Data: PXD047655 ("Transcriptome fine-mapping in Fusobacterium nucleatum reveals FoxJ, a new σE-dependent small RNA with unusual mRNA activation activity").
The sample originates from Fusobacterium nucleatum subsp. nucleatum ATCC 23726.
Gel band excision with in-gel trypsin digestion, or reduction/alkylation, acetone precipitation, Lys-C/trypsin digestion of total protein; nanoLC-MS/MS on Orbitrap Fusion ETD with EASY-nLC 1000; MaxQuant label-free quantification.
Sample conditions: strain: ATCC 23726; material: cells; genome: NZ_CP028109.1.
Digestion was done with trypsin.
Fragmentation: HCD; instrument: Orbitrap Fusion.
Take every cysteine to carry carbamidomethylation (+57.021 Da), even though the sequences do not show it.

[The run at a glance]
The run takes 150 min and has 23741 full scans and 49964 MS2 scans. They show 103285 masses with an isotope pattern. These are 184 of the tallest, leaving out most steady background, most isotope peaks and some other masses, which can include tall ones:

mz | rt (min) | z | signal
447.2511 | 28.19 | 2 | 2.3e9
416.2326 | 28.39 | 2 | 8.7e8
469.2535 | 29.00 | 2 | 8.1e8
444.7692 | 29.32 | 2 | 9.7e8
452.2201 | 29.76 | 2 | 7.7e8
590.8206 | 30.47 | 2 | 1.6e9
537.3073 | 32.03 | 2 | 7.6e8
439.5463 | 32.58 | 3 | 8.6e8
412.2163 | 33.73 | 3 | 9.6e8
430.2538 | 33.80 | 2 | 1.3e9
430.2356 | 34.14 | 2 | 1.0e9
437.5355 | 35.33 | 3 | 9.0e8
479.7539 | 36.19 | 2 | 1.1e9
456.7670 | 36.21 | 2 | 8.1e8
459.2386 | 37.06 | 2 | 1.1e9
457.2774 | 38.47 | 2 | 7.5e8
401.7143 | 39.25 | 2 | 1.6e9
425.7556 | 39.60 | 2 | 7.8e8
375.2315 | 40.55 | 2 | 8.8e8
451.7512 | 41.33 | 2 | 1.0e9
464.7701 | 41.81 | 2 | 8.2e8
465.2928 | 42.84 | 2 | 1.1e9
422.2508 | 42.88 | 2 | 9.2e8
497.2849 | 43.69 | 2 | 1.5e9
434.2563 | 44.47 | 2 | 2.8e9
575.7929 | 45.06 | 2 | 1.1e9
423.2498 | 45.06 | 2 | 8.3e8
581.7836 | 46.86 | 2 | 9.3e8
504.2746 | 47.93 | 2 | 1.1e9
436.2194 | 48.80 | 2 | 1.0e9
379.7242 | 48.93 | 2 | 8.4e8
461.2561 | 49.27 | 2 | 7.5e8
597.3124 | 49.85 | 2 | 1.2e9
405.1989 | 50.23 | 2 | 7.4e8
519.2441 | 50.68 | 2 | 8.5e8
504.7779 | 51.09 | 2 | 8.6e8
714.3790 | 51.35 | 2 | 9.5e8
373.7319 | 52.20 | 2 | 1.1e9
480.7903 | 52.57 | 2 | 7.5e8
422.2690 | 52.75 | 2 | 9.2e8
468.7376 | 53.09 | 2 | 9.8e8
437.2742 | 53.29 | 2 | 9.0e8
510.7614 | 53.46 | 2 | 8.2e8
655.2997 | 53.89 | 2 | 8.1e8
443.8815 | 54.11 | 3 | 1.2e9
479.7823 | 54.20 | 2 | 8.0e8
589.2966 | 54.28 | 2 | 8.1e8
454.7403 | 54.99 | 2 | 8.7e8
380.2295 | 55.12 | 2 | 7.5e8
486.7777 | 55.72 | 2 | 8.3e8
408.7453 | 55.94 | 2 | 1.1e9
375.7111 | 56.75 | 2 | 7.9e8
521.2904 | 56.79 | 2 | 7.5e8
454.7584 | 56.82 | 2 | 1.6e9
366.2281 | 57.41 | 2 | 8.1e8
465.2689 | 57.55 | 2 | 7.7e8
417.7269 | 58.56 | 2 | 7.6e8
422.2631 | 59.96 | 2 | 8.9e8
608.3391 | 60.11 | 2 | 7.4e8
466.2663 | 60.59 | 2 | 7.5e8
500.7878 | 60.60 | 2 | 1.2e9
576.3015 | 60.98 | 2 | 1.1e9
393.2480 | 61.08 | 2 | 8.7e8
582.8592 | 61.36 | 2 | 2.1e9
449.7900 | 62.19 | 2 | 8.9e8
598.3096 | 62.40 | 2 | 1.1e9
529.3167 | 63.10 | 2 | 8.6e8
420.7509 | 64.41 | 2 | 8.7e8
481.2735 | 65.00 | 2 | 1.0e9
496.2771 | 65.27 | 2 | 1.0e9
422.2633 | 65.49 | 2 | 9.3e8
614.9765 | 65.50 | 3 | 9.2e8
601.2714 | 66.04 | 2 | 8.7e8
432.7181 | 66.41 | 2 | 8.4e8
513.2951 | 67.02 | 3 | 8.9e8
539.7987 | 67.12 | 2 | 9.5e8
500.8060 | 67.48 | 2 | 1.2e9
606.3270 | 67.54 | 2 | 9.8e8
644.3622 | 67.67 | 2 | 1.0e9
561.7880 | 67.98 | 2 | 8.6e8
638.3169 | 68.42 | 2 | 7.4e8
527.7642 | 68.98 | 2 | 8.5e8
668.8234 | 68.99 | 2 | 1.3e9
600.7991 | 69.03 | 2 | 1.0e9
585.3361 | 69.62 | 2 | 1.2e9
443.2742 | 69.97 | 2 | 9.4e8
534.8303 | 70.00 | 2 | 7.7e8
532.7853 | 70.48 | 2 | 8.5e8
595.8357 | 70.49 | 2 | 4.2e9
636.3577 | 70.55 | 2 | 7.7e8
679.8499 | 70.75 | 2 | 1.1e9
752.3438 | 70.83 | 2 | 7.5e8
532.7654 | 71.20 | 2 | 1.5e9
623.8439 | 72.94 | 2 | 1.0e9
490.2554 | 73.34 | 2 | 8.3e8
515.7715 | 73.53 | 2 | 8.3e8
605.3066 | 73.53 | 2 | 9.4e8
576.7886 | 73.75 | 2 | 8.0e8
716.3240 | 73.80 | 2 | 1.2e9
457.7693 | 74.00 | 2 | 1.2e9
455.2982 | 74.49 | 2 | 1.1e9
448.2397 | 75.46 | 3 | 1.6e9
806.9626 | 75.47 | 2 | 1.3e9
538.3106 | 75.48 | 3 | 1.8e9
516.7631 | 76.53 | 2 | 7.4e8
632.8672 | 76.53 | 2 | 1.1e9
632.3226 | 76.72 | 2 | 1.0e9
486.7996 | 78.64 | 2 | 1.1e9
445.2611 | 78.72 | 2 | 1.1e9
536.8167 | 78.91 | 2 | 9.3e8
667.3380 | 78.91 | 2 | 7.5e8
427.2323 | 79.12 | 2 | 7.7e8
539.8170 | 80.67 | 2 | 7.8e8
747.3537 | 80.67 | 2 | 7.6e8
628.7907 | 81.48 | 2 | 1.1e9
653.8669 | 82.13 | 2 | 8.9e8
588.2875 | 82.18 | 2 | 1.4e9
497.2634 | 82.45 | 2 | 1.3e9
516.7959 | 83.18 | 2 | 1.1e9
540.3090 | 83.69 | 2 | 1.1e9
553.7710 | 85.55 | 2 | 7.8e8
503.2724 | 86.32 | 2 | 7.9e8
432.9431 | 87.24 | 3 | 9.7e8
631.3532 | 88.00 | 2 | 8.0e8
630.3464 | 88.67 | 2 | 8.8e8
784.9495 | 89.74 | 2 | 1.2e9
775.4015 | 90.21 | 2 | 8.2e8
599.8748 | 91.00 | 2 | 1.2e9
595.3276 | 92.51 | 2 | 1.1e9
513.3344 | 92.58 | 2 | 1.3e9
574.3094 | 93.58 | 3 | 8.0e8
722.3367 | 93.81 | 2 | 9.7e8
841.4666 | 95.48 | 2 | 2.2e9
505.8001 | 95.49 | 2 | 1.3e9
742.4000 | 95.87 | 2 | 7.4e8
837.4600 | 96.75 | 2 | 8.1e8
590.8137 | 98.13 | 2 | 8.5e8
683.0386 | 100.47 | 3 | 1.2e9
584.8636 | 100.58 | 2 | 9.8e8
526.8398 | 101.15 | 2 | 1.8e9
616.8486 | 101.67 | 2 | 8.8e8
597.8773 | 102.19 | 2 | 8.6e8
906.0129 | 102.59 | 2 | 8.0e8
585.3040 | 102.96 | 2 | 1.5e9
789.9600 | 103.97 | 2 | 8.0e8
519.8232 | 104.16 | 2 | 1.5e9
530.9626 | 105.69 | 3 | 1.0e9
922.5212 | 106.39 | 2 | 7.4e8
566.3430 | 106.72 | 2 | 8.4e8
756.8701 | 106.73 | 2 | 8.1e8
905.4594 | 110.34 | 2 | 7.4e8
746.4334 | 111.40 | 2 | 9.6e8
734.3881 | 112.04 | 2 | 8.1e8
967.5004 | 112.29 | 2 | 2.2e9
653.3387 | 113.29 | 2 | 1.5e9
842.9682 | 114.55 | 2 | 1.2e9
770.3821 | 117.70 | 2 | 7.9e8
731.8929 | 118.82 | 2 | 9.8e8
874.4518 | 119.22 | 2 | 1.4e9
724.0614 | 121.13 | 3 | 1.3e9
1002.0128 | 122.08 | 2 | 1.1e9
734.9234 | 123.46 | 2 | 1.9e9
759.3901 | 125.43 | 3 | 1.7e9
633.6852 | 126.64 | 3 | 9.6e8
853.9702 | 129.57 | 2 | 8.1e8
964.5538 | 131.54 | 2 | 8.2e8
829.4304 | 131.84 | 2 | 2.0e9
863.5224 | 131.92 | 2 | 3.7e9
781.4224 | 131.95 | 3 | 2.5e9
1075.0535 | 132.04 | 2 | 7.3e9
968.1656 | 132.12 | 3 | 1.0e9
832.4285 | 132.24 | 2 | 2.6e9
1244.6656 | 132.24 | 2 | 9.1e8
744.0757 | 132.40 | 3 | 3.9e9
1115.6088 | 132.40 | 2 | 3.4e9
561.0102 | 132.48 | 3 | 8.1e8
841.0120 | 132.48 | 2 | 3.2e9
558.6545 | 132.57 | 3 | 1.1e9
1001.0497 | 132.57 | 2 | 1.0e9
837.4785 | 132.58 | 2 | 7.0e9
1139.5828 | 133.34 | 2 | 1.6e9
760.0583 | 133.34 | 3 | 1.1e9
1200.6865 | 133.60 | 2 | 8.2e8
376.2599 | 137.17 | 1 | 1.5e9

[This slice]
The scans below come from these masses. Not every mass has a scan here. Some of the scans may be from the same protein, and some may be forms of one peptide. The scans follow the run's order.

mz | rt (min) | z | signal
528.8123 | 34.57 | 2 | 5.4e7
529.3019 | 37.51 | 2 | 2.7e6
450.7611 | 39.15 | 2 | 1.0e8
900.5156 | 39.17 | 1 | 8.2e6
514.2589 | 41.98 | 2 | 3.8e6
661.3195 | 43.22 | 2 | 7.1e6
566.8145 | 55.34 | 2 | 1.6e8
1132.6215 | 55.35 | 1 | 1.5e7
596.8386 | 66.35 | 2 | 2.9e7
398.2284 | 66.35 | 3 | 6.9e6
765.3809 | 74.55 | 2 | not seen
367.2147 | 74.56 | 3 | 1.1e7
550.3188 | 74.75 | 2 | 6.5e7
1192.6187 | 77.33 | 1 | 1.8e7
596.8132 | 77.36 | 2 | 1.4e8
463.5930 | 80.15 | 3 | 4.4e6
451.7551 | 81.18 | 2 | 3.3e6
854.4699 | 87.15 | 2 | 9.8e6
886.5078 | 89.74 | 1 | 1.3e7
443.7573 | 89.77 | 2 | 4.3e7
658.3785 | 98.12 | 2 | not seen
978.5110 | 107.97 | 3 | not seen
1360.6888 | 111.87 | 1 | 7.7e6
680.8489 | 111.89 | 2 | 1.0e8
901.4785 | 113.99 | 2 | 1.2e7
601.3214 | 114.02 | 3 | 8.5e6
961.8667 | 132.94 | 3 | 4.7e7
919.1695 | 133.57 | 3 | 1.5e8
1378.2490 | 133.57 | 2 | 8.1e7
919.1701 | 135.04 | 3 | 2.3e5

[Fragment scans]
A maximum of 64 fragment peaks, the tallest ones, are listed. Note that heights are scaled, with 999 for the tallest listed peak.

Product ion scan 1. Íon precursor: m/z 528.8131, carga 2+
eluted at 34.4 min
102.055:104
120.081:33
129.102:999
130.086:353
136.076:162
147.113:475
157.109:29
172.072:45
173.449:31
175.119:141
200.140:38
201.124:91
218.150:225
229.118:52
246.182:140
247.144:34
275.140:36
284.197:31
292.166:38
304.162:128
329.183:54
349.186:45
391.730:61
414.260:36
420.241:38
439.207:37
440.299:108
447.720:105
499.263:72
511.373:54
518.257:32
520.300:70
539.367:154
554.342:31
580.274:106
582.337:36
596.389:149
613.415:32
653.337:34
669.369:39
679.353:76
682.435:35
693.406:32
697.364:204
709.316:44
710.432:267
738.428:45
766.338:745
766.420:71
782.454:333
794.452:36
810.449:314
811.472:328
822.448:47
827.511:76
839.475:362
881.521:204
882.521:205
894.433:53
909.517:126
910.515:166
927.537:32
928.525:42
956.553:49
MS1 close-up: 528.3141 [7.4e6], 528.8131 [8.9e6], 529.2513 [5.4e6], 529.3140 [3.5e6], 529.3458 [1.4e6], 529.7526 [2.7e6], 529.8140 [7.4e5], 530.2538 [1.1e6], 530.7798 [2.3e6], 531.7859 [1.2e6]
Fragment annotation: 147.113 (y1 +K), 218.150 (y2 +A), 518.257 (y5 +GNE), 440.299 (b4), 539.367 (b5 +V), 596.389 (b6 +G), 710.432 (b7 +N), 839.475 (b8 +E), 420.241 (b8++), 910.515 (b9 +A), 129.102 (y1-H2O), 130.086 (y1-NH3), 200.140 (y2-H2O), 201.124 (y2-NH3), 329.183 (y3-H2O), 693.406 (b7-NH3), 822.448 (b8-NH3), 511.373 (a5), 682.435 (a7), 882.521 (a9), 520.300 (precursor-NH3++), 284.197 (VLA internal), 102.055 (imm E)
Likeliest peptide: RVLAVGNEAK [very strong, 99%]
Source protein: Cell shape-determining protein MreB (ppx2, D5RB70)
Another precursor seems to contribute: VENRPTIVK (2+, m/z 528.31): 229.118 (b2), 246.182 (y2), 499.263 (b4), 697.364 (b6), 810.449 (b7), 827.511 (y7), 909.517 (b8), 956.553 (y8)

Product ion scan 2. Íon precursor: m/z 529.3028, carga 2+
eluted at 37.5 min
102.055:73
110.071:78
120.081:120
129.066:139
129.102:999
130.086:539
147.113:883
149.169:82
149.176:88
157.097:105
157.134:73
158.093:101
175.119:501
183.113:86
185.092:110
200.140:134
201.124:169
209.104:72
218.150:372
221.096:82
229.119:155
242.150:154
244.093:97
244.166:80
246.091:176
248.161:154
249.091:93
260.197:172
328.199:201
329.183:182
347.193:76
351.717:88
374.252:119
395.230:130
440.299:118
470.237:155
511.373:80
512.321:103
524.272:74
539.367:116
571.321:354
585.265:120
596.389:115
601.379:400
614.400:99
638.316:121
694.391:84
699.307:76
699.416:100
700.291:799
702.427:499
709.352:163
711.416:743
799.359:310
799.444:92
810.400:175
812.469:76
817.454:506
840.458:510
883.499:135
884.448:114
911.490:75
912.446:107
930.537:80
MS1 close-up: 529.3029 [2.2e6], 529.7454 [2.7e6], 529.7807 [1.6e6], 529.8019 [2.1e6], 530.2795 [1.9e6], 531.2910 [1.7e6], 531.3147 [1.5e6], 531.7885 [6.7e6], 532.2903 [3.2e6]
Relative to scan 1, this peptide measures about 0.98 Da heavier. The peaks in common include scan 1's b4, b5, b6, y1 and y2. Moved by the same mass: that scan's b7 to 711.416, b8 to 840.458, b9 to 911.490.
Fragment annotation: 147.113 (y1 +K), 218.150 (y2 +A), 347.193 (y3 +E), 440.299 (b4), 539.367 (b5 +V), 596.389 (b6 +G), 711.416 (b7 +N[Deamidated]), 840.458 (b8 +E), 911.490 (b9 +A), 129.102 (y1-H2O), 130.086 (y1-NH3), 200.140 (y2-H2O), 201.124 (y2-NH3), 329.183 (y3-H2O), 694.391 (b7-NH3), 511.373 (a5), 812.469 (a8), 883.499 (a9), 102.055 (imm E)
Likeliest peptide: RVLAVGN[Deamidated]EAK [very strong, 99%]
Source protein: Cell shape-determining protein MreB (ppx2, D5RB70)

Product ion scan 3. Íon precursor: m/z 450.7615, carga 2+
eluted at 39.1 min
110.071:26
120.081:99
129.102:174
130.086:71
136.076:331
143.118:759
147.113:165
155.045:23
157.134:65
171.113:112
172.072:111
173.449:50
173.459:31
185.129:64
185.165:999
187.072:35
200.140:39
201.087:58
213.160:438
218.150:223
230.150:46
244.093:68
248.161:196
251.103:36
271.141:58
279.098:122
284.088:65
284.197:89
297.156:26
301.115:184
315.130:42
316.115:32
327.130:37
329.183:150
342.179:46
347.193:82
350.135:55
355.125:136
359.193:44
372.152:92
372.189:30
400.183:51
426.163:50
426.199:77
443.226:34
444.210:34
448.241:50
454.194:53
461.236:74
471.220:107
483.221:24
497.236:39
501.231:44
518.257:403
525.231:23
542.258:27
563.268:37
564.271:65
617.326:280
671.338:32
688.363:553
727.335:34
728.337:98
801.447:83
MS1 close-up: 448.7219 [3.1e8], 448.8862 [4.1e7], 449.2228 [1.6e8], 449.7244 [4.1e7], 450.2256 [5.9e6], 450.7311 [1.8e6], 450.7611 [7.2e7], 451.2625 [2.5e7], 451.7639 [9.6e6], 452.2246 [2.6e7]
Relative to scan 1, the neutral mass is about 156.10 Da lighter. Recurring here: that scan's y1, y2 and y5. Moved by the same mass: that scan's b4 to 284.197 (b3 here).
Fragment annotation: 147.113 (y1 +K), 218.150 (y2 +A), 347.193 (y3 +E), 461.236 (y4 +N), 518.257 (y5 +G), 617.326 (y6 +V), 688.363 (y7 +A), 801.447 (y8 +L), 213.160 (b2 +VL), 284.197 (b3 +A), 129.102 (y1-H2O), 130.086 (y1-NH3), 200.140 (y2-H2O), 329.183 (y3-H2O), 443.226 (y4-H2O), 444.210 (y4-NH3), 501.231 (y5-NH3), 671.338 (y7-NH3), 185.165 (a2), 143.118 (AV-CO internal), 157.134 (LA-CO internal), 171.113 (AV internal), 172.072 (GN internal), 185.129 (LA internal), 201.087 (EA internal), 244.093 (NE internal), 271.141 (VGN internal), 301.115 (GNE internal), 315.130 (NEA internal), 342.179 (AVGN internal), 372.152 (GNEA internal), 400.183 (VGNE internal)
Likeliest peptide: VLAVGNEAK [very strong, 99%]
Source protein: Cell shape-determining protein MreB (ppx2, D5RB70)

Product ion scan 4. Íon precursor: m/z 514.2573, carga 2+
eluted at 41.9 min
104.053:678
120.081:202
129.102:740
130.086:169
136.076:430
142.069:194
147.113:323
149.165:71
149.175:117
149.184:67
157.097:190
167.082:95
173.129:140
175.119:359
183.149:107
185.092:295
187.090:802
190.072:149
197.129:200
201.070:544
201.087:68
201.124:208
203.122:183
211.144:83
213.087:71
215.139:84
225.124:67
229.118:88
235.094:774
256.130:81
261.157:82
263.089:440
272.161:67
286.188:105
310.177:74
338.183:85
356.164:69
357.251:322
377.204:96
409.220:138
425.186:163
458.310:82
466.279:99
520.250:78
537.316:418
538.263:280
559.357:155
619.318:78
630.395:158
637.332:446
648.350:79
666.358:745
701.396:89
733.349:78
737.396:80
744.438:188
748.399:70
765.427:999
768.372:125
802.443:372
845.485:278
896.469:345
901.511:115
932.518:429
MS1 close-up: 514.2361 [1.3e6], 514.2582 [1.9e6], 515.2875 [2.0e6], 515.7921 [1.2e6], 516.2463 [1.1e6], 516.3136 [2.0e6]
Fragment annotation: 147.113 (y1 +K), 466.279 (y3 +YR), 537.316 (y4 +A), 666.358 (y5 +E), 765.427 (y6 +V), 896.469 (y7 +M), 263.089 (b2 +MM), 129.102 (y1-H2O), 130.086 (y1-NH3), 286.188 (y2-NH3), 648.350 (y5-H2O), 748.399 (y6-NH3), 235.094 (a2), 520.250 (EAYR internal), 104.053 (imm M), 136.076 (imm Y)
Likeliest peptide: MMVEAYRK [very strong, 99%]
Source protein: 4-hydroxy-3-methylbut-2-en-1-yl diphosphate synthase (flavodoxin) (ispG, Q8RG40)

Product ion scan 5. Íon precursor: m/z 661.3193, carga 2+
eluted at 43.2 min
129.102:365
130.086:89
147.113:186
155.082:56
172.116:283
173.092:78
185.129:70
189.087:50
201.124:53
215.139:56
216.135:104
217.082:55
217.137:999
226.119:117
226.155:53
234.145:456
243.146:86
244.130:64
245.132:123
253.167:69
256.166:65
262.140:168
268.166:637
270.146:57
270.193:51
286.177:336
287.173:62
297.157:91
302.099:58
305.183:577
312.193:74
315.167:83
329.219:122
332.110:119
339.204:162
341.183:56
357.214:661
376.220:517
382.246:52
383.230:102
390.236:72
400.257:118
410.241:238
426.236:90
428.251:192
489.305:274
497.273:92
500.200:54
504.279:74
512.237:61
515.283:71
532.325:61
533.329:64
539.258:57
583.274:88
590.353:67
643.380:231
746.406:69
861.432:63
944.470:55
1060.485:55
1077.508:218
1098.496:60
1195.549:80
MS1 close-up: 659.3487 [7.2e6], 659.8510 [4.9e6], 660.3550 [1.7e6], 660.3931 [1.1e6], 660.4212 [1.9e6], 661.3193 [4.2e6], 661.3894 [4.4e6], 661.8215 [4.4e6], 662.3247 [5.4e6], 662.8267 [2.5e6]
Fragment annotation: 262.140 (y2 +KD), 390.236 (y3 +K), 504.279 (y4 +N), 746.406 (y6 +LE), 861.432 (y7 +D), 1077.508 (y9 +SE), 539.258 (y9++), 245.132 (b2 +MI), 244.130 (y2-H2O), 217.137 (a2)
Likeliest peptide: MISEDLENKKD [very strong, 99%]
Source protein: 4-hydroxy-3-methylbut-2-en-1-yl diphosphate synthase (flavodoxin) (ispG, Q8RG40)

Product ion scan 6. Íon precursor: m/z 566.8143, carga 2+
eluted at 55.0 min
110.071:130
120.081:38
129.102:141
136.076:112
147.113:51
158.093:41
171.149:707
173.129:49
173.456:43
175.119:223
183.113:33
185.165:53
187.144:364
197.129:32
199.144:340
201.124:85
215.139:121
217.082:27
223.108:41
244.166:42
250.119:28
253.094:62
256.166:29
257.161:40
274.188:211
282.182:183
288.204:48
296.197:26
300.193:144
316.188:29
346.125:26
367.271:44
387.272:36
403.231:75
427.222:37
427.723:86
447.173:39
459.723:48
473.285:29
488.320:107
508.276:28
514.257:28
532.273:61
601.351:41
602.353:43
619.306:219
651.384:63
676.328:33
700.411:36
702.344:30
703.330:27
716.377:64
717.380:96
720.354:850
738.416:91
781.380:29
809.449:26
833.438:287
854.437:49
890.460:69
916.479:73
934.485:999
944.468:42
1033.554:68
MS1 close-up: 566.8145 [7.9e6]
Fragment annotation: 175.119 (y1 +R), 274.188 (y2 +V), 403.231 (y3 +E), 532.273 (y4 +E), 619.306 (y5 +S), 720.354 (y6 +T), 833.438 (y7 +I), 934.485 (y8 +T), 1033.554 (y9 +V), 199.144 (b2 +VV), 300.193 (b3 +T), 601.351 (b6 +ITS), 158.093 (y1-NH3), 257.161 (y2-NH3), 702.344 (y6-H2O), 703.330 (y6-NH3), 916.479 (y8-H2O), 508.276 (y9-H2O++), 282.182 (b3-H2O), 171.149 (a2), 173.129 (VT-CO internal), 183.113 (VT-H2O internal), 187.144 (TI-CO internal), 197.129 (TI-H2O internal), 201.124 (VT internal), 215.139 (TI internal), 217.082 (SE internal), 316.188 (TIT internal), 346.125 (SEE internal), 447.173 (TSEE internal)
Likeliest peptide: VVTITSEEVR [very strong, 99%]
Source protein: Cell shape-determining protein MreB (ppx2, D5RB70)

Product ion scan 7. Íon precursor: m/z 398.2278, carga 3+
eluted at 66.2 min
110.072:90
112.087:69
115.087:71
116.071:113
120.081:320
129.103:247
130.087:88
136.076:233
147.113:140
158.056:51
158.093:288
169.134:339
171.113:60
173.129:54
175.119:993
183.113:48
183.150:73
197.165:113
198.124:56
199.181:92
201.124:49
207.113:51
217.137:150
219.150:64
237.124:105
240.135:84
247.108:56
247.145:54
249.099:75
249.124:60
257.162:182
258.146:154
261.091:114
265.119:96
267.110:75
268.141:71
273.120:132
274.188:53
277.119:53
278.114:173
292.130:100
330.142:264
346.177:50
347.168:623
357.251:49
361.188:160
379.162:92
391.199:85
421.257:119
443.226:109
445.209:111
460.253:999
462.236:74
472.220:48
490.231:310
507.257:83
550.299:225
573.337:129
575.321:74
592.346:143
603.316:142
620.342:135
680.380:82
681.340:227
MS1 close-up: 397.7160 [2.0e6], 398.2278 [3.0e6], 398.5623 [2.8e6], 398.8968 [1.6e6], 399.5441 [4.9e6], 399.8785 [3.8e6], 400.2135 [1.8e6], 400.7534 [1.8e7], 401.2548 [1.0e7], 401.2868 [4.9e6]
Fragment annotation: 175.119 (y1 +R), 347.168 (y3 +GD), 460.253 (y4 +I), 573.337 (y5 +L), 507.257 (b4), 620.342 (b5 +L), 158.093 (y1-NH3), 273.120 (y2-NH3), 330.142 (y3-NH3), 443.226 (y4-NH3), 490.231 (b4-NH3), 603.316 (b5-NH3), 592.346 (a5), 171.113 (IG internal), 237.124 (TY-CO internal), 247.108 (TY-H2O internal), 265.119 (TY internal), 278.114 (YN internal), 379.162 (TYN internal), 391.199 (YNL internal), 112.087 (imm R-NH3), 136.076 (imm Y)
Likeliest peptide: KTYNLLIGDR [very strong, 99%]
Source protein: Cell shape-determining protein MreB (ppx2, D5RB70)

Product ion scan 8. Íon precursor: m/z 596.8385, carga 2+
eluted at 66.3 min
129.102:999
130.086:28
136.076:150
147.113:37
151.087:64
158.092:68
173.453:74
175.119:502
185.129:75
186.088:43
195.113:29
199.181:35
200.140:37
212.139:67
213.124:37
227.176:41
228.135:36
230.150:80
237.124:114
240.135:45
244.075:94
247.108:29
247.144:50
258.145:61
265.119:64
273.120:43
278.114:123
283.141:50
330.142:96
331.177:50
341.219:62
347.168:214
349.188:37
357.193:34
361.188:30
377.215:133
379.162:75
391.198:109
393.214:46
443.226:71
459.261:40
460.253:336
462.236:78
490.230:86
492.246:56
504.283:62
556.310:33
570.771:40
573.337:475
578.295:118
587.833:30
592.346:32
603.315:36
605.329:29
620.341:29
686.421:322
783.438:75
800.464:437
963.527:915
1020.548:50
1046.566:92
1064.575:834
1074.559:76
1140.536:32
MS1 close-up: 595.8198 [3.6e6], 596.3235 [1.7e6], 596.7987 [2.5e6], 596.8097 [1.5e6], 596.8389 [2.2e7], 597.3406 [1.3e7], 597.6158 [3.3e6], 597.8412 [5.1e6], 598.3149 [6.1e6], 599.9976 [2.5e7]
The same neutral mass as scan 7, in a different charge state and at about the same time. The peaks in common include that scan's b5, y1, y3, y4 and y5.
Fragment annotation: 175.119 (y1 +R), 347.168 (y3 +GD), 460.253 (y4 +I), 573.337 (y5 +L), 686.421 (y6 +L), 800.464 (y7 +N), 963.527 (y8 +Y), 1064.575 (y9 +T), 230.150 (b2 +KT), 393.214 (b3 +Y), 620.341 (b5 +NL), 158.092 (y1-NH3), 273.120 (y2-NH3), 330.142 (y3-NH3), 443.226 (y4-NH3), 556.310 (y5-NH3), 783.438 (y7-NH3), 1046.566 (y9-H2O), 212.139 (b2-H2O), 213.124 (b2-NH3), 490.230 (b4-NH3), 603.315 (b5-NH3), 592.346 (a5), 587.833 (precursor-H2O++), 199.181 (LL-CO internal), 200.140 (NL-CO internal), 227.176 (LL internal), 228.135 (NL internal), 237.124 (TY-CO internal), 247.108 (TY-H2O internal), 265.119 (TY internal), 278.114 (YN internal), 341.219 (NLL internal), 379.162 (TYN internal), 391.198 (YNL internal), 492.246 (TYNL internal), 504.283 (YNLL internal), 136.076 (imm Y)
Likeliest peptide: KTYNLLIGDR [very strong, 99%]
Source protein: Cell shape-determining protein MreB (ppx2, D5RB70)

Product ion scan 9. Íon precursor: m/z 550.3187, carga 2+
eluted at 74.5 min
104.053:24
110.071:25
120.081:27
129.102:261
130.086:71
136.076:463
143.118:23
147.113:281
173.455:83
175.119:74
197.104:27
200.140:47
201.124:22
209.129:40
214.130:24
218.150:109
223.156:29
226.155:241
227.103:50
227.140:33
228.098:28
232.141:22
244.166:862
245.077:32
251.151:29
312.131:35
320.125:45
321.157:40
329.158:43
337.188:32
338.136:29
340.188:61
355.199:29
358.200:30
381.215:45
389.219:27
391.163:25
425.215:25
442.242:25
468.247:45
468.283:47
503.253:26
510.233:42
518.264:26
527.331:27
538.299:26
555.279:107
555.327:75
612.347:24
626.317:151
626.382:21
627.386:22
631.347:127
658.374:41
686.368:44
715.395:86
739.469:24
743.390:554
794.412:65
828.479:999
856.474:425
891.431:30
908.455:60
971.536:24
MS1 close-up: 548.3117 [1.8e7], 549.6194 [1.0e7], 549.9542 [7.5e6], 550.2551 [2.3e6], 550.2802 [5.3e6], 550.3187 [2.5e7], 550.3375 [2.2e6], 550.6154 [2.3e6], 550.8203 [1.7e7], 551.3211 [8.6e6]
Fragment annotation: 147.113 (y1 +K), 244.166 (y2 +P), 214.130 (b2 +GR), 329.158 (b3 +D), 442.242 (b4 +L), 555.327 (b5 +L), 686.368 (b6 +M), 743.390 (b7 +G), 856.474 (b8 +L), 129.102 (y1-H2O), 130.086 (y1-NH3), 227.140 (y2-NH3), 197.104 (b2-NH3), 312.131 (b3-NH3), 425.215 (b4-NH3), 538.299 (b5-NH3), 527.331 (a5), 658.374 (a6), 715.395 (a7), 828.479 (a8), 104.053 (imm M)
Likeliest peptide: GRDLLMGLPK [very strong, 99%]
Source protein: Cell shape-determining protein MreB (ppx2, D5RB70)
Another precursor seems to contribute: KPEIYYNIASSYAK (3+, m/z 549.62): 218.150 (y2), 226.155 (b2), 355.199 (b3), 381.215 (y3), 468.247 (y4), 468.283 (b4), 555.279 (y5), 626.317 (y6), 631.347 (b5), 794.412 (b6), 908.455 (b7)

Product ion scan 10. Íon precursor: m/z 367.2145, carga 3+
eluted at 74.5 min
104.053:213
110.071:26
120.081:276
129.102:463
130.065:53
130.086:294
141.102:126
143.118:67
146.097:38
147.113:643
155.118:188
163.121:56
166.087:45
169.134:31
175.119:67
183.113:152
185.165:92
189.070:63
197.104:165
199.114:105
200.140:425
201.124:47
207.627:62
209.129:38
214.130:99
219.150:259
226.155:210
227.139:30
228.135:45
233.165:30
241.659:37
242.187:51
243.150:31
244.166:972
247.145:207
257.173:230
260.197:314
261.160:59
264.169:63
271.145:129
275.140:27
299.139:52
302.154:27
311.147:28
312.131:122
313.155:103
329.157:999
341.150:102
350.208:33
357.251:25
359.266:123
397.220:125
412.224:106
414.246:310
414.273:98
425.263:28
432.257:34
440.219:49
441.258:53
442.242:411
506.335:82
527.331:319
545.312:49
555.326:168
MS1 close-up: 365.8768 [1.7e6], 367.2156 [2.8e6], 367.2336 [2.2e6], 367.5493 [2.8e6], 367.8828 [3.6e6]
The same neutral mass as scan 9, in a different charge state and at about the same time. Shared peaks include scan 9's b2, b3, b4, b5, y1 and y2.
Fragment annotation: 147.113 (y1 +K), 244.166 (y2 +P), 357.251 (y3 +L), 414.273 (y4 +G), 545.312 (y5 +M), 214.130 (b2 +GR), 329.157 (b3 +D), 442.242 (b4 +L), 555.326 (b5 +L), 129.102 (y1-H2O), 130.086 (y1-NH3), 226.155 (y2-H2O), 227.139 (y2-NH3), 197.104 (b2-NH3), 311.147 (b3-H2O), 312.131 (b3-NH3), 414.246 (a4), 527.331 (a5), 189.070 (MG internal), 302.154 (LMG internal), 104.053 (imm M)
Likeliest peptide: GRDLLMGLPK [very strong, 99%]
Source protein: Cell shape-determining protein MreB (ppx2, D5RB70)

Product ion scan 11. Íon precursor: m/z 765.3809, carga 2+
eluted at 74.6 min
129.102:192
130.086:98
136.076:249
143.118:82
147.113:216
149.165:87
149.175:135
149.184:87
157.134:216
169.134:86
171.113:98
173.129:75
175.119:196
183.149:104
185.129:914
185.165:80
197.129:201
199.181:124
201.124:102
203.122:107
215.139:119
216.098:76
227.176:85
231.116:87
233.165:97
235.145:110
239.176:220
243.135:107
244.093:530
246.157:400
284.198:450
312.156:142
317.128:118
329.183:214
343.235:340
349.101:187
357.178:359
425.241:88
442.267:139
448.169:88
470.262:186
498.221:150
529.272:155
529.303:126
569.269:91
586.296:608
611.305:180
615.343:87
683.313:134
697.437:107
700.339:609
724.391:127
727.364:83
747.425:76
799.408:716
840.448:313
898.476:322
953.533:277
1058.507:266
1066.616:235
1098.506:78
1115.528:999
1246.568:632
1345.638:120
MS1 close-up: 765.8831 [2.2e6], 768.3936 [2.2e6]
Fragment annotation: 175.119 (y1 +R), 246.157 (y2 +A), 529.272 (y5 +PGE), 586.296 (y6 +G), 700.339 (y7 +N), 799.408 (y8 +V), 898.476 (y9 +V), 1058.507 (y10 +C), 1115.528 (y11 +G), 1246.568 (y12 +M), 1345.638 (y13 +V), 185.129 (b2 +IA), 284.198 (b3 +V), 569.269 (y6-NH3), 683.313 (y7-NH3), 1098.506 (y11-NH3), 157.134 (a2), 143.118 (AV-CO internal), 171.113 (AV internal), 203.122 (VM-CO internal), 231.116 (VM internal), 317.128 (GCV internal), 349.101 (MGC internal), 448.169 (VMGC internal)
Likeliest peptide: IAVMGCVVNGPGEAR [very strong, 99%]
Source protein: 4-hydroxy-3-methylbut-2-en-1-yl diphosphate synthase (flavodoxin) (ispG, Q8RG40)

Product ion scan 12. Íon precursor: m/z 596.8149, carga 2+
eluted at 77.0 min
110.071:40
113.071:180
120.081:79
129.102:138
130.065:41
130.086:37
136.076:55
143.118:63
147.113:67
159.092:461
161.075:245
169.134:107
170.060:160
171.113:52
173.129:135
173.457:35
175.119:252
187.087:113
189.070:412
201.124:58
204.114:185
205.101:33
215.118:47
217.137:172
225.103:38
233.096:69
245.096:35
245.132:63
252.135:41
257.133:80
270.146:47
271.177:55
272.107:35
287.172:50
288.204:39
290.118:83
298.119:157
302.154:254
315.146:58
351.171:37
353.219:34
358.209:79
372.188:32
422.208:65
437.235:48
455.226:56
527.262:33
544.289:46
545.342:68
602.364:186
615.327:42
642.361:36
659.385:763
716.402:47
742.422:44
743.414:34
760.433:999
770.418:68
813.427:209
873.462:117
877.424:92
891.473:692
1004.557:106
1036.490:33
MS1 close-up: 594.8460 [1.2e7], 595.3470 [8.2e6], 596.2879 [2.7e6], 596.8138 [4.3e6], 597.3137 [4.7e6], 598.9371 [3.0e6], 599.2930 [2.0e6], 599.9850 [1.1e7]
Fragment annotation: 175.119 (y1 +R), 288.204 (y2 +I), 545.342 (y5 +GSL), 602.364 (y6 +G), 659.385 (y7 +G), 760.433 (y8 +T), 891.473 (y9 +M), 1004.557 (y10 +I), 189.070 (b2 +GM), 302.154 (b3 +I), 271.177 (y2-NH3), 642.361 (y7-NH3), 742.422 (y8-H2O), 743.414 (y8-NH3), 873.462 (y9-H2O), 437.235 (y9-H2O++), 161.075 (a2), 173.129 (SL-CO internal), 201.124 (SL internal), 205.101 (MT-CO internal), 217.137 (MI-CO internal), 233.096 (MT internal), 245.132 (MI internal), 272.107 (MTG-H2O internal), 290.118 (MTG internal)
Likeliest peptide: GMIMTGGGSLIR [very strong, 99%]
Source protein: Cell shape-determining protein MreB (ppx2, D5RB70)

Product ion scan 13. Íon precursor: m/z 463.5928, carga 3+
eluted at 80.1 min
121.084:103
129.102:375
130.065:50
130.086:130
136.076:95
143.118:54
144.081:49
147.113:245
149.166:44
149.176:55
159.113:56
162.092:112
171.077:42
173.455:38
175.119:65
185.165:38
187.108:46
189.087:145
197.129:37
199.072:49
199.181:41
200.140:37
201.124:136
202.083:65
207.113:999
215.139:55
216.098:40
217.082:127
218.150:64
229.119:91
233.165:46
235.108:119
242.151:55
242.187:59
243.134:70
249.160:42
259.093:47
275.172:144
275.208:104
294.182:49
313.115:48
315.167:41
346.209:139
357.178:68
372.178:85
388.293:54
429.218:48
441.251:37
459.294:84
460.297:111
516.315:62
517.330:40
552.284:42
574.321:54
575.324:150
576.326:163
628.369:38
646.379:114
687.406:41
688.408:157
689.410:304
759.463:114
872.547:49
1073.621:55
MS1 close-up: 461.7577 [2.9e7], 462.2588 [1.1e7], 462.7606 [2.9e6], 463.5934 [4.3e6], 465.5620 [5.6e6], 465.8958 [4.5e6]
Fragment annotation: 147.113 (y1 +K), 275.208 (y2 +K), 388.293 (y3 +L), 646.379 (y5 +EE), 759.463 (y6 +L), 872.547 (y7 +L), 1073.621 (y9 +SN), 187.108 (b2 +VS), 129.102 (y1-H2O), 130.086 (y1-NH3), 628.369 (y5-H2O), 159.113 (a2)
Likeliest peptide: VSESNLLEELKK [moderate, 75%]; else VSENSLLEELKK [very weak, 25%]
Source protein: 4-hydroxy-3-methylbut-2-en-1-yl diphosphate synthase (flavodoxin) (ispG, Q8RG40), if the peptide is right

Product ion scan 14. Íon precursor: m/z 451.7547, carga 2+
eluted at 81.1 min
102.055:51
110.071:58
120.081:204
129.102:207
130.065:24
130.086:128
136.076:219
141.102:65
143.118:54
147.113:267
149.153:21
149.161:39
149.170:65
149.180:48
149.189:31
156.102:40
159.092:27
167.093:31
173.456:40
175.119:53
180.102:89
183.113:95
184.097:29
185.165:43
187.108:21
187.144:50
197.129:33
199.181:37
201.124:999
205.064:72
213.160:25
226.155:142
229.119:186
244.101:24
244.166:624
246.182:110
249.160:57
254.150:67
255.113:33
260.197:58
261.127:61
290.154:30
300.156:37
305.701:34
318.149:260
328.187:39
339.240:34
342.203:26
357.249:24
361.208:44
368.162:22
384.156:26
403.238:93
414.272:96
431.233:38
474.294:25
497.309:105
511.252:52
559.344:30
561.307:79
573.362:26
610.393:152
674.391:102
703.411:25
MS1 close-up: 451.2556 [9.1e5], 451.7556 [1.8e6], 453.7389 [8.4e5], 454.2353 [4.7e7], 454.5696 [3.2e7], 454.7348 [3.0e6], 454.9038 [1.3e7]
Against scan 10, this peptide measures about 197.13 Da lighter. Recurring here: that scan's y1, y2, y3 and y4.
Fragment annotation: 147.113 (y1 +K), 244.166 (y2 +P), 357.249 (y3 +L), 414.272 (y4 +G), 561.307 (y5 +M[Oxidation]), 674.391 (y6 +L), 229.119 (b2 +DL), 342.203 (b3 +L), 129.102 (y1-H2O), 130.086 (y1-NH3), 226.155 (y2-H2O), 339.240 (y3-H2O), 497.309 (y5-CH4SO), 610.393 (y6-CH4SO), 201.124 (a2), 205.064 (M[Oxidation]G internal), 261.127 (LM[Oxidation] internal), 318.149 (LM[Oxidation]G internal), 431.233 (LLM[Oxidation]G internal)
Likeliest peptide: DLLM[Oxidation]GLPK [very strong, 99%]
Source protein: Cell shape-determining protein MreB (ppx2, D5RB70)

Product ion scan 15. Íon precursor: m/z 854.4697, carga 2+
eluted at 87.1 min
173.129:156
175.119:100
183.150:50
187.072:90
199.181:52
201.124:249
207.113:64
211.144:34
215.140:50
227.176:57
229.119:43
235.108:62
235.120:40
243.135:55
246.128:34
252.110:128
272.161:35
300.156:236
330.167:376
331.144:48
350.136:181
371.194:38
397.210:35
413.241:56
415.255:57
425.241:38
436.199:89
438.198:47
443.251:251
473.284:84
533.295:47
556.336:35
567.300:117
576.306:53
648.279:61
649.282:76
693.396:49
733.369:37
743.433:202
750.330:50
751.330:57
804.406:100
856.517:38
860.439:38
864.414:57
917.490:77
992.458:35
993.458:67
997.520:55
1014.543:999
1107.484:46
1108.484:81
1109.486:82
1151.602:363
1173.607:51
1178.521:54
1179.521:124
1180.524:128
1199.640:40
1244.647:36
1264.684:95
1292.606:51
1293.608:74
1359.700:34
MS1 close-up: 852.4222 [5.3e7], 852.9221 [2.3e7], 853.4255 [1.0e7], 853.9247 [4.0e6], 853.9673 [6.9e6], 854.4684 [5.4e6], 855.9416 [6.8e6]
Fragment annotation: 175.119 (y1 +R), 1151.602 (y9), 576.306 (y9++), 1264.684 (y10 +I), 201.124 (b2 +LS), 330.167 (b3 +E), 443.251 (b4 +L), 556.336 (b5 +I), 567.300 (y9-H2O++), 425.241 (b4-H2O), 693.396 (b12-H2O++), 173.129 (a2), 415.255 (a4)
Likeliest peptide: LSELISYLKENIER selected as M+1 [weak, 50%]
Source protein: Precorrin-6y C5,15-methyltransferase (Decarboxylating) subunit CbiE (cbiE, A0A3P1VTF6), if the peptide is right

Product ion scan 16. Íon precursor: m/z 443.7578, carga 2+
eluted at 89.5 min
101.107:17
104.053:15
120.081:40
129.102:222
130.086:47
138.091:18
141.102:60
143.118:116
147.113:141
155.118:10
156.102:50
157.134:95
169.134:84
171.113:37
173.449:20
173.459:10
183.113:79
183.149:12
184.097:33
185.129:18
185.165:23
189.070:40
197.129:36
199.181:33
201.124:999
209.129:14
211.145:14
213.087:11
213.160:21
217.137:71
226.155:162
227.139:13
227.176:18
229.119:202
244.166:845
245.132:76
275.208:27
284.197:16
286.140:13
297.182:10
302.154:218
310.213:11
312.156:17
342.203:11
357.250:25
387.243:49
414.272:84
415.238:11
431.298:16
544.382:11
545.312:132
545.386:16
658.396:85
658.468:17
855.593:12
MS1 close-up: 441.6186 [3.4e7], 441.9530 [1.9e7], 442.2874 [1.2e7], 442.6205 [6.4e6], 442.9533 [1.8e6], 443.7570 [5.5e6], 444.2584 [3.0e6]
Against scan 14, this peptide measures about 15.99 Da lighter. Recurring here: scan 14's b2, b3, y1, y2, y3 and y4. Moved by the same mass: that scan's y5 to 545.312, y6 to 658.396.
Fragment annotation: 147.113 (y1 +K), 244.166 (y2 +P), 357.250 (y3 +L), 414.272 (y4 +G), 545.312 (y5 +M), 658.396 (y6 +L), 229.119 (b2 +DL), 342.203 (b3 +L), 129.102 (y1-H2O), 130.086 (y1-NH3), 226.155 (y2-H2O), 227.139 (y2-NH3), 201.124 (a2), 143.118 (GL-CO internal), 171.113 (GL internal), 183.149 (LP-CO internal), 189.070 (MG internal), 199.181 (LL-CO internal), 211.145 (LP internal), 217.137 (LM-CO internal), 227.176 (LL internal), 245.132 (LM internal), 302.154 (LMG internal), 415.238 (LLMG internal), 101.107 (imm K), 104.053 (imm M)
Likeliest peptide: DLLMGLPK [very strong, 99%]
Source protein: Cell shape-determining protein MreB (ppx2, D5RB70)

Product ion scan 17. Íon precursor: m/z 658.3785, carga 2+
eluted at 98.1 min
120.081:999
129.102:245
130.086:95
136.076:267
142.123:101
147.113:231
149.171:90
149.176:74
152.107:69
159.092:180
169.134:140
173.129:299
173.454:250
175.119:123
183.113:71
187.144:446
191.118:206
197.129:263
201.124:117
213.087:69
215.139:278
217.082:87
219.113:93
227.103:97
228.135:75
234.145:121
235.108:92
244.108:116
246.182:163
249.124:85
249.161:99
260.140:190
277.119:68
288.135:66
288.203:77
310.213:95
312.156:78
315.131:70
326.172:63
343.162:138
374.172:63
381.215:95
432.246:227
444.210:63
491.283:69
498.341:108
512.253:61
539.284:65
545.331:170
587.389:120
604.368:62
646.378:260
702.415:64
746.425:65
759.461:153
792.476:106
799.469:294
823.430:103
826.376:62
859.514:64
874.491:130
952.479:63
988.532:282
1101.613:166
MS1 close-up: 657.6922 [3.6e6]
Fragment annotation: 147.113 (y1 +K), 246.182 (y2 +V), 432.246 (y4 +GE), 545.331 (y5 +L), 646.378 (y6 +T), 759.461 (y7 +L), 874.491 (y8 +D), 988.532 (y9 +N), 1101.613 (y10 +L), 215.139 (b2 +LT), 129.102 (y1-H2O), 130.086 (y1-NH3), 197.129 (b2-H2O), 310.213 (b3-H2O), 539.284 (b5-H2O), 187.144 (a2), 343.162 (LND internal), 444.210 (TLND internal)
Likeliest peptide: LTLNDLTLGEVK [very strong, 99%]
Source protein: Pseudouridine synthase (rsuA, D5RBM4)

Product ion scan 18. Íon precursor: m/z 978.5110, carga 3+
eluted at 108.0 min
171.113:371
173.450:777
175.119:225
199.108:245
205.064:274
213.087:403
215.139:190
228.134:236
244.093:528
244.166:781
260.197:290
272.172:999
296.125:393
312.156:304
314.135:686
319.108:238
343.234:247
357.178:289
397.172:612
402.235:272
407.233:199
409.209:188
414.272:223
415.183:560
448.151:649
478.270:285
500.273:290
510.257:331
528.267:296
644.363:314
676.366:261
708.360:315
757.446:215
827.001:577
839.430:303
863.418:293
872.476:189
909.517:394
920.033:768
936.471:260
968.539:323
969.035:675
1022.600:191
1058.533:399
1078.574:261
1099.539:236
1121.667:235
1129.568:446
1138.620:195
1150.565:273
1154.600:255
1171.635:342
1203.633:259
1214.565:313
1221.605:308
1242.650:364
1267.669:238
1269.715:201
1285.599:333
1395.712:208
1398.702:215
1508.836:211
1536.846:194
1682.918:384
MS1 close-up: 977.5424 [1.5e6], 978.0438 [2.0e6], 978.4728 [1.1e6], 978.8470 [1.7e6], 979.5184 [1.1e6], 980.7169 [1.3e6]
Fragment annotation: 260.197 (y2 +IK), 407.233 (y3 +M[Oxidation]), 478.270 (y4 +A), 708.360 (y6 +TE), 936.471 (y8 +DI), 1099.539 (y9 +Y), 1214.565 (y10 +D), 1285.599 (y11 +A), 1203.633 (y22++), 199.108 (b2 +TP), 314.135 (b3 +D), 415.183 (b4 +T), 528.267 (b5 +I), 414.272 (y4-CH4SO), 644.363 (y6-CH4SO), 757.446 (y7-CH4SO), 872.476 (y8-CH4SO), 1150.565 (y10-CH4SO), 1221.605 (y11-CH4SO), 1171.635 (y22-CH4SO++), 296.125 (b3-H2O), 397.172 (b4-H2O), 510.257 (b5-H2O), 171.113 (a2), 500.273 (a5)
Likeliest peptide: TPDTIVAVRPLSEGVIADYDITEAM[Oxidation]IK [very strong, 99%]
Source protein: Cell shape-determining protein MreB (ppx2, D5RB70)
Another precursor seems to contribute: M[Oxidation]GNEIQESLVYFGEVPK (2+, m/z 978.47): 205.064 (b2), 244.166 (y2), 319.108 (b3), 343.234 (y3), 448.151 (b4), 676.366 (y6), 839.430 (y7), 1138.620 (y10), 1395.712 (y12)

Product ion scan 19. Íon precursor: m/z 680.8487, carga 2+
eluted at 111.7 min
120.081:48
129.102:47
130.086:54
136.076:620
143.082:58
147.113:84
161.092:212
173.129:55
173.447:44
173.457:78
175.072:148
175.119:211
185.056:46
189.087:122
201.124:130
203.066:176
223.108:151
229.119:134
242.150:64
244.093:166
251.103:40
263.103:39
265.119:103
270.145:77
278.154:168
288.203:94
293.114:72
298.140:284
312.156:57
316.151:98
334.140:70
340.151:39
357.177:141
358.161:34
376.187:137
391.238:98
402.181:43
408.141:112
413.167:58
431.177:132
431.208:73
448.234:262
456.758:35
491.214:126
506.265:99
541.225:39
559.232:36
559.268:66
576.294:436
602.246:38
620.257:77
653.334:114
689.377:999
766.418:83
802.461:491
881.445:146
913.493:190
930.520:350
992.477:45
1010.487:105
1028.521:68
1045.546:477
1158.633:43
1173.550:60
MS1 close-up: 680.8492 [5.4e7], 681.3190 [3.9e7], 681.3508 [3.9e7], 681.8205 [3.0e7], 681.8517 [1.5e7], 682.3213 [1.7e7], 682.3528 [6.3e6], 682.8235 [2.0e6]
Fragment annotation: 175.119 (y1 +R), 288.203 (y2 +I), 448.234 (y3 +C), 576.294 (y4 +Q), 689.377 (y5 +L), 802.461 (y6 +I), 930.520 (y7 +Q), 1045.546 (y8 +D), 1158.633 (y9 +L), 203.066 (b2 +DS), 316.151 (b3 +L), 431.177 (b4 +D), 559.232 (b5 +Q), 431.208 (y3-NH3), 559.268 (y4-NH3), 913.493 (y7-NH3), 1028.521 (y8-NH3), 185.056 (b2-H2O), 298.140 (b3-H2O), 413.167 (b4-H2O), 541.225 (b5-H2O), 175.072 (a2), 173.129 (SL-CO internal), 201.124 (SL internal), 229.119 (LD internal), 242.150 (QI internal), 244.093 (DQ internal), 357.177 (LDQ internal), 402.181 (LQC internal)
Likeliest peptide: DSLDQILQCIR [very strong, 99%]
Source protein: Cell shape-determining protein MreB (ppx2, D5RB70)
Another precursor seems to contribute: TSYEDLFDIMK (2+, m/z 681.32): 147.113 (y1), 189.087 (b2), 278.154 (y2), 391.238 (y3), 506.265 (y4), 653.334 (y5), 766.418 (y6), 881.445 (y7), 1010.487 (y8), 1173.550 (y9)

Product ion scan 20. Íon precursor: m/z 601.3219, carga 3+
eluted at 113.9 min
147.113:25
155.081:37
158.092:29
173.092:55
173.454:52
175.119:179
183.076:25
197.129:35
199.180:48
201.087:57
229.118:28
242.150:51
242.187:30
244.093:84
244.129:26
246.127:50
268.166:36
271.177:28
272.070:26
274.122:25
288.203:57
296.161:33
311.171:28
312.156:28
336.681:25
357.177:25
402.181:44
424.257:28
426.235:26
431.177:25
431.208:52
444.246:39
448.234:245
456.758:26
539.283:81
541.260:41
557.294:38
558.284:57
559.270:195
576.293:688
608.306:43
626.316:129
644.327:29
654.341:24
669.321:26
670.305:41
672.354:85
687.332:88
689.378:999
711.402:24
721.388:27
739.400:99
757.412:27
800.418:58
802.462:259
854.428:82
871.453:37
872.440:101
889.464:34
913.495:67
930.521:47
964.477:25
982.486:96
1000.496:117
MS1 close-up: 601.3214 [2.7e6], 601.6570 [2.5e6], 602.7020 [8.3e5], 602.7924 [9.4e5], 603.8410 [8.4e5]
Relative to scan 19, the neutral mass is about 441.26 Da heavier. The peaks in common include that scan's y1, y2, y3, y4, y5, y6 and y7. Shifted by that mass: that scan's b2 to 644.327 (b6 here), b3 to 757.412 (b7 here), b4 to 872.440 (b8 here), b5 to 1000.496 (b9 here).
Fragment annotation: 175.119 (y1 +R), 288.203 (y2 +I), 448.234 (y3 +C), 576.293 (y4 +Q), 689.378 (y5 +L), 802.462 (y6 +I), 930.521 (y7 +Q), 201.087 (b2 +EA), 557.294 (b5 +IKD), 644.327 (b6 +S), 757.412 (b7 +L), 872.440 (b8 +D), 1000.496 (b9 +Q), 158.092 (y1-NH3), 271.177 (y2-NH3), 431.208 (y3-NH3), 558.284 (y4-H2O), 559.270 (y4-NH3), 672.354 (y5-NH3), 336.681 (y5-NH3++), 913.495 (y7-NH3), 183.076 (b2-H2O), 296.161 (b3-H2O), 424.257 (b4-H2O), 539.283 (b5-H2O), 626.316 (b6-H2O), 739.400 (b7-H2O), 854.428 (b8-H2O), 982.486 (b9-H2O), 173.092 (a2), 229.118 (LD internal), 242.150 (QI internal), 242.187 (IK internal), 244.093 (DQ internal), 244.129 (KD internal), 246.127 (CI-CO internal), 274.122 (CI internal), 357.177 (LDQ internal), 402.181 (LQC internal), 431.177 (DSLD internal), 444.246 (IKDS internal)
Likeliest peptide: EAIKDSLDQILQCIR [very strong, 99%]
Source protein: Cell shape-determining protein MreB (ppx2, D5RB70)

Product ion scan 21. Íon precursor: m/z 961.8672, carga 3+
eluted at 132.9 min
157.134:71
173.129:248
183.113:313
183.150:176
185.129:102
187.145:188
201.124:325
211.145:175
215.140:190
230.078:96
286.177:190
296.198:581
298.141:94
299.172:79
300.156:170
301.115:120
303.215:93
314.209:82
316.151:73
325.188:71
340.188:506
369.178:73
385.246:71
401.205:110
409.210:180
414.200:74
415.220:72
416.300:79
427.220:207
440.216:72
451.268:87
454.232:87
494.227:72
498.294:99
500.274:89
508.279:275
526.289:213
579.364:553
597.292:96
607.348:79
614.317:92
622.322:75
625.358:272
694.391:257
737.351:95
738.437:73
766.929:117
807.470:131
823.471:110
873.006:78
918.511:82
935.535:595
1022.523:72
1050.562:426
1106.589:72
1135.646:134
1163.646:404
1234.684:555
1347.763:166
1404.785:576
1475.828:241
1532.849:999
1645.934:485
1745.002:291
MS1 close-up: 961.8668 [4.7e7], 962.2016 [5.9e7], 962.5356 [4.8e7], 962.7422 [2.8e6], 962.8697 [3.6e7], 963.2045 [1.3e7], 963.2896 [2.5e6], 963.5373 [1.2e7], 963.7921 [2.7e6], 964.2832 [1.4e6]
Fragment annotation: 303.215 (y2 +RK), 416.300 (y3 +L), 579.364 (y4 +Y), 694.391 (y5 +D), 807.470 (y6 +I), 935.535 (y7 +Q), 1050.562 (y8 +D), 1163.646 (y9 +L), 1234.684 (y10 +A), 1347.763 (y11 +L), 1404.785 (y12 +G), 1475.828 (y13 +A), 1532.849 (y14 +G), 766.929 (y14++), 1645.934 (y15 +I), 823.471 (y15++), 1745.002 (y16 +V), 873.006 (y16++), 1135.646 (y21++), 201.124 (b2 +VT), 314.209 (b3 +L), 385.246 (b4 +A), 500.274 (b5 +D), 614.317 (b6 +N), 918.511 (y7-NH3), 183.113 (b2-H2O), 296.198 (b3-H2O), 597.292 (b6-NH3), 1022.523 (b10-H2O), 173.129 (a2), 157.134 (LA-CO internal), 183.150 (PL-CO internal), 185.129 (LA internal), 187.145 (TL-CO internal), 211.145 (PL internal), 215.140 (TL internal), 230.078 (DN internal), 286.177 (TLA internal), 298.141 (ESV-H2O internal), 299.172 (IGAG internal), 300.156 (LAD internal), 301.115 (ADN internal), 316.151 (ESV internal), 325.188 (NPL internal), 340.188 (PLE internal), 401.205 (TLAD internal), 414.200 (LADN internal), 415.220 (ESVV internal), 427.220 (PLES internal), 440.216 (DNPL internal), 454.232 (NPLE internal), 526.289 (PLESV internal), 625.358 (PLESVV internal)
Likeliest peptide: VTLADNPLESVVIGAGLALDQIDYLRK [very strong, 99%]
Source protein: Cell shape-determining protein MreB (ppx2, D5RB70)

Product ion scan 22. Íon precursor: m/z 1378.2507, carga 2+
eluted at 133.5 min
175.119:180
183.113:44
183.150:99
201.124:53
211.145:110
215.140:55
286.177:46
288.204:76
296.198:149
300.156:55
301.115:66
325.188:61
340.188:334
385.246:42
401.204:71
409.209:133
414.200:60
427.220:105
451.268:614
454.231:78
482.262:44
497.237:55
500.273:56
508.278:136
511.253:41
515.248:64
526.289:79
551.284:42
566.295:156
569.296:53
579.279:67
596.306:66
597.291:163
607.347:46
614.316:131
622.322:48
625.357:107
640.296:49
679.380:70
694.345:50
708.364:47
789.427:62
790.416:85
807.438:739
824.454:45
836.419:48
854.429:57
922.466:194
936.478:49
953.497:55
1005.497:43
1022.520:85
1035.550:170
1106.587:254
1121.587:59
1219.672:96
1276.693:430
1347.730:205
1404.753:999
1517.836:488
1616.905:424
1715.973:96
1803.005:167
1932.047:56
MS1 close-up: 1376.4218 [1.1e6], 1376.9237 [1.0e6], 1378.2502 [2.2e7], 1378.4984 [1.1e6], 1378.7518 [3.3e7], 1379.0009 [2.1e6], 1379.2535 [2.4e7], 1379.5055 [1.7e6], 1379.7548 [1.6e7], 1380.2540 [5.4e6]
Against scan 21, this peptide measures about 128.09 Da lighter. The peaks in common include scan 21's b2, b4, b5 and b6. Moved by the same mass: scan 21's y2 to 175.119 (y1 here), y3 to 288.204 (y2 here), y4 to 451.268 (y3 here), y5 to 566.295 (y4 here), y6 to 679.380 (y5 here).
Fragment annotation: 175.119 (y1 +R), 288.204 (y2 +L), 451.268 (y3 +Y), 566.295 (y4 +D), 679.380 (y5 +I), 807.438 (y6 +Q), 922.466 (y7 +D), 1035.550 (y8 +L), 1106.587 (y9 +A), 1219.672 (y10 +L), 1276.693 (y11 +G), 1347.730 (y12 +A), 1404.753 (y13 +G), 1517.836 (y14 +I), 1616.905 (y15 +V), 1715.973 (y16 +V), 1803.005 (y17 +S), 1932.047 (y18 +E), 201.124 (b2 +VT), 385.246 (b4 +LA), 500.273 (b5 +D), 614.316 (b6 +N), 824.454 (b8 +PL), 953.497 (b9 +E), 789.427 (y6-H2O), 790.416 (y6-NH3), 183.113 (b2-H2O), 296.198 (b3-H2O), 482.262 (b5-H2O), 596.306 (b6-H2O), 597.291 (b6-NH3), 694.345 (b7-NH3), 936.478 (b9-NH3), 1022.520 (b10-H2O), 1121.587 (b11-H2O), 183.150 (PL-CO internal), 211.145 (PL internal), 215.140 (TL internal), 286.177 (TLA internal), 300.156 (LAD internal), 301.115 (ADN internal), 325.188 (NPL internal), 340.188 (PLE internal), 401.204 (TLAD internal), 414.200 (LADN internal), 427.220 (PLES internal), 454.231 (NPLE internal), 526.289 (PLESV internal), 625.357 (PLESVV internal)
Likeliest peptide: VTLADNPLESVVIGAGLALDQIDYLR [very strong, 99%]
Source protein: Cell shape-determining protein MreB (ppx2, D5RB70)

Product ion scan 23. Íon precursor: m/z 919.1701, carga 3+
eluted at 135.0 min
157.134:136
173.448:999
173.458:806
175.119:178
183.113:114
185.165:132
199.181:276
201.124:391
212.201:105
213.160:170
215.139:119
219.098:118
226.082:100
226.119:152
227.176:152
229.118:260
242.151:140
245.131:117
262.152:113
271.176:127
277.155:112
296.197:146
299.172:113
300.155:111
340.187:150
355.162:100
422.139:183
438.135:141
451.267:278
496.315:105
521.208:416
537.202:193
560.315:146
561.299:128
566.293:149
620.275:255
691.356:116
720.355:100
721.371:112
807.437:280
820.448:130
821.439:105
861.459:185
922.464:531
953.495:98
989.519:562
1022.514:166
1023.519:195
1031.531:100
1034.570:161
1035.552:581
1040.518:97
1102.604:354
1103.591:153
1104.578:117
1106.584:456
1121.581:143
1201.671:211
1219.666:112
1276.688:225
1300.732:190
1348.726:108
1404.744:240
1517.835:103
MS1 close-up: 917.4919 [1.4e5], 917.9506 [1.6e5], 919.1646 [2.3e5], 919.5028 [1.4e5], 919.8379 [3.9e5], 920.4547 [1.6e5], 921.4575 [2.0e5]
The same neutral mass as scan 22, in a different charge state, but 2 min later. Recurring here: that scan's y6, y7, y8, y9, y10, y11, y13 and y14.
Fragment annotation: 175.119 (y1 +R), 451.267 (y3 +YL), 566.293 (y4 +D), 807.437 (y6 +QI), 922.464 (y7 +D), 1035.552 (y8 +L), 1106.584 (y9 +A), 1219.666 (y10 +L), 1276.688 (y11 +G), 1404.744 (y13 +GA), 1517.835 (y14 +I), 201.124 (b2 +VT), 953.495 (b9), 1040.518 (b10 +S), 271.176 (y2-NH3), 183.113 (b2-H2O), 296.197 (b3-H2O), 1022.514 (b10-H2O), 1121.581 (b11-H2O), 242.151 (IGA internal), 299.172 (IGAG internal), 300.155 (LAD internal), 340.187 (PLE internal), 1023.519 (b10-H2O iso1)
Likeliest peptide: VTLADNPLESVVIGAGLALDQIDYLR [very strong, 99%]
Source protein: Cell shape-determining protein MreB (ppx2, D5RB70)

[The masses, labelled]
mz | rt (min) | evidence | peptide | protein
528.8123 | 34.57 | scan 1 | RVLAVGNEAK | ppx2
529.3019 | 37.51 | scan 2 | RVLAVGN[Deamidated]EAK | ppx2
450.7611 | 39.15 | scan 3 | VLAVGNEAK | ppx2
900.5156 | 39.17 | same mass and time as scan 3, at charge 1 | VLAVGNEAK | ppx2
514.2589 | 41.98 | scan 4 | MMVEAYRK | ispG
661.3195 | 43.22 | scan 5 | MISEDLENKKD | ispG
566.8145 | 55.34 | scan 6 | VVTITSEEVR | ppx2
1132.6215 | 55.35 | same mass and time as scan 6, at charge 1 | VVTITSEEVR | ppx2
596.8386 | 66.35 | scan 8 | KTYNLLIGDR | ppx2
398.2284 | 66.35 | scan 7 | KTYNLLIGDR | ppx2
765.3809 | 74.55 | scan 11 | IAVMGCVVNGPGEAR | ispG
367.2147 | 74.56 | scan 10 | GRDLLMGLPK | ppx2
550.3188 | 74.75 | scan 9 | GRDLLMGLPK | ppx2
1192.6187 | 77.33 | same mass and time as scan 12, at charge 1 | GMIMTGGGSLIR | ppx2
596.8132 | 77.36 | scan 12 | GMIMTGGGSLIR | ppx2
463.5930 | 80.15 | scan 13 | VSESNLLEELKK (uncertain) | ispG, if the peptide is right
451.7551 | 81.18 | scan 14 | DLLM[Oxidation]GLPK | ppx2
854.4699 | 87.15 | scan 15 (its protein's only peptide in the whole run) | LSELISYLKENIER selected as M+1 (only a guess) | cbiE, if the peptide is right (rests on one peptide)
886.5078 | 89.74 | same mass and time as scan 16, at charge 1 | DLLMGLPK | ppx2
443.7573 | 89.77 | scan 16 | DLLMGLPK | ppx2
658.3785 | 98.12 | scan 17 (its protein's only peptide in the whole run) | LTLNDLTLGEVK | rsuA (rests on one peptide)
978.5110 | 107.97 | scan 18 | TPDTIVAVRPLSEGVIADYDITEAM[Oxidation]IK | ppx2
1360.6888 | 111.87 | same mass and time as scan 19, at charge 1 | DSLDQILQCIR | ppx2
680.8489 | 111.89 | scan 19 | DSLDQILQCIR | ppx2
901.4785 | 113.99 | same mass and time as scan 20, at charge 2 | EAIKDSLDQILQCIR | ppx2
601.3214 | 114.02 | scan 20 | EAIKDSLDQILQCIR | ppx2
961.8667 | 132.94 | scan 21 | VTLADNPLESVVIGAGLALDQIDYLRK | ppx2
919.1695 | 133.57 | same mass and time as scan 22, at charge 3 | VTLADNPLESVVIGAGLALDQIDYLR | ppx2
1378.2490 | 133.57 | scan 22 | VTLADNPLESVVIGAGLALDQIDYLR | ppx2
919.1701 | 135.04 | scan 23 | VTLADNPLESVVIGAGLALDQIDYLR | ppx2

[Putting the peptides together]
- Scans 1, 2, 3, 6, 7, 8, 9, 10, 12, 14, 16, 18, 19, 20, 21, 22 and 23: 12 peptides of Cell shape-determining protein MreB (ppx2, D5RB70). These scans cover residues 47-56, 62-88, 199-208, 233-267, 285-296 and 310-336 of its 342 residues.
- Scans 4, 5 and 11: 3 peptides of 4-hydroxy-3-methylbut-2-en-1-yl diphosphate synthase (flavodoxin) (ispG, Q8RG40). These scans cover residues 180-187, 293-307 and 344-354 of its 354 residues. Scan 13 may belong here too.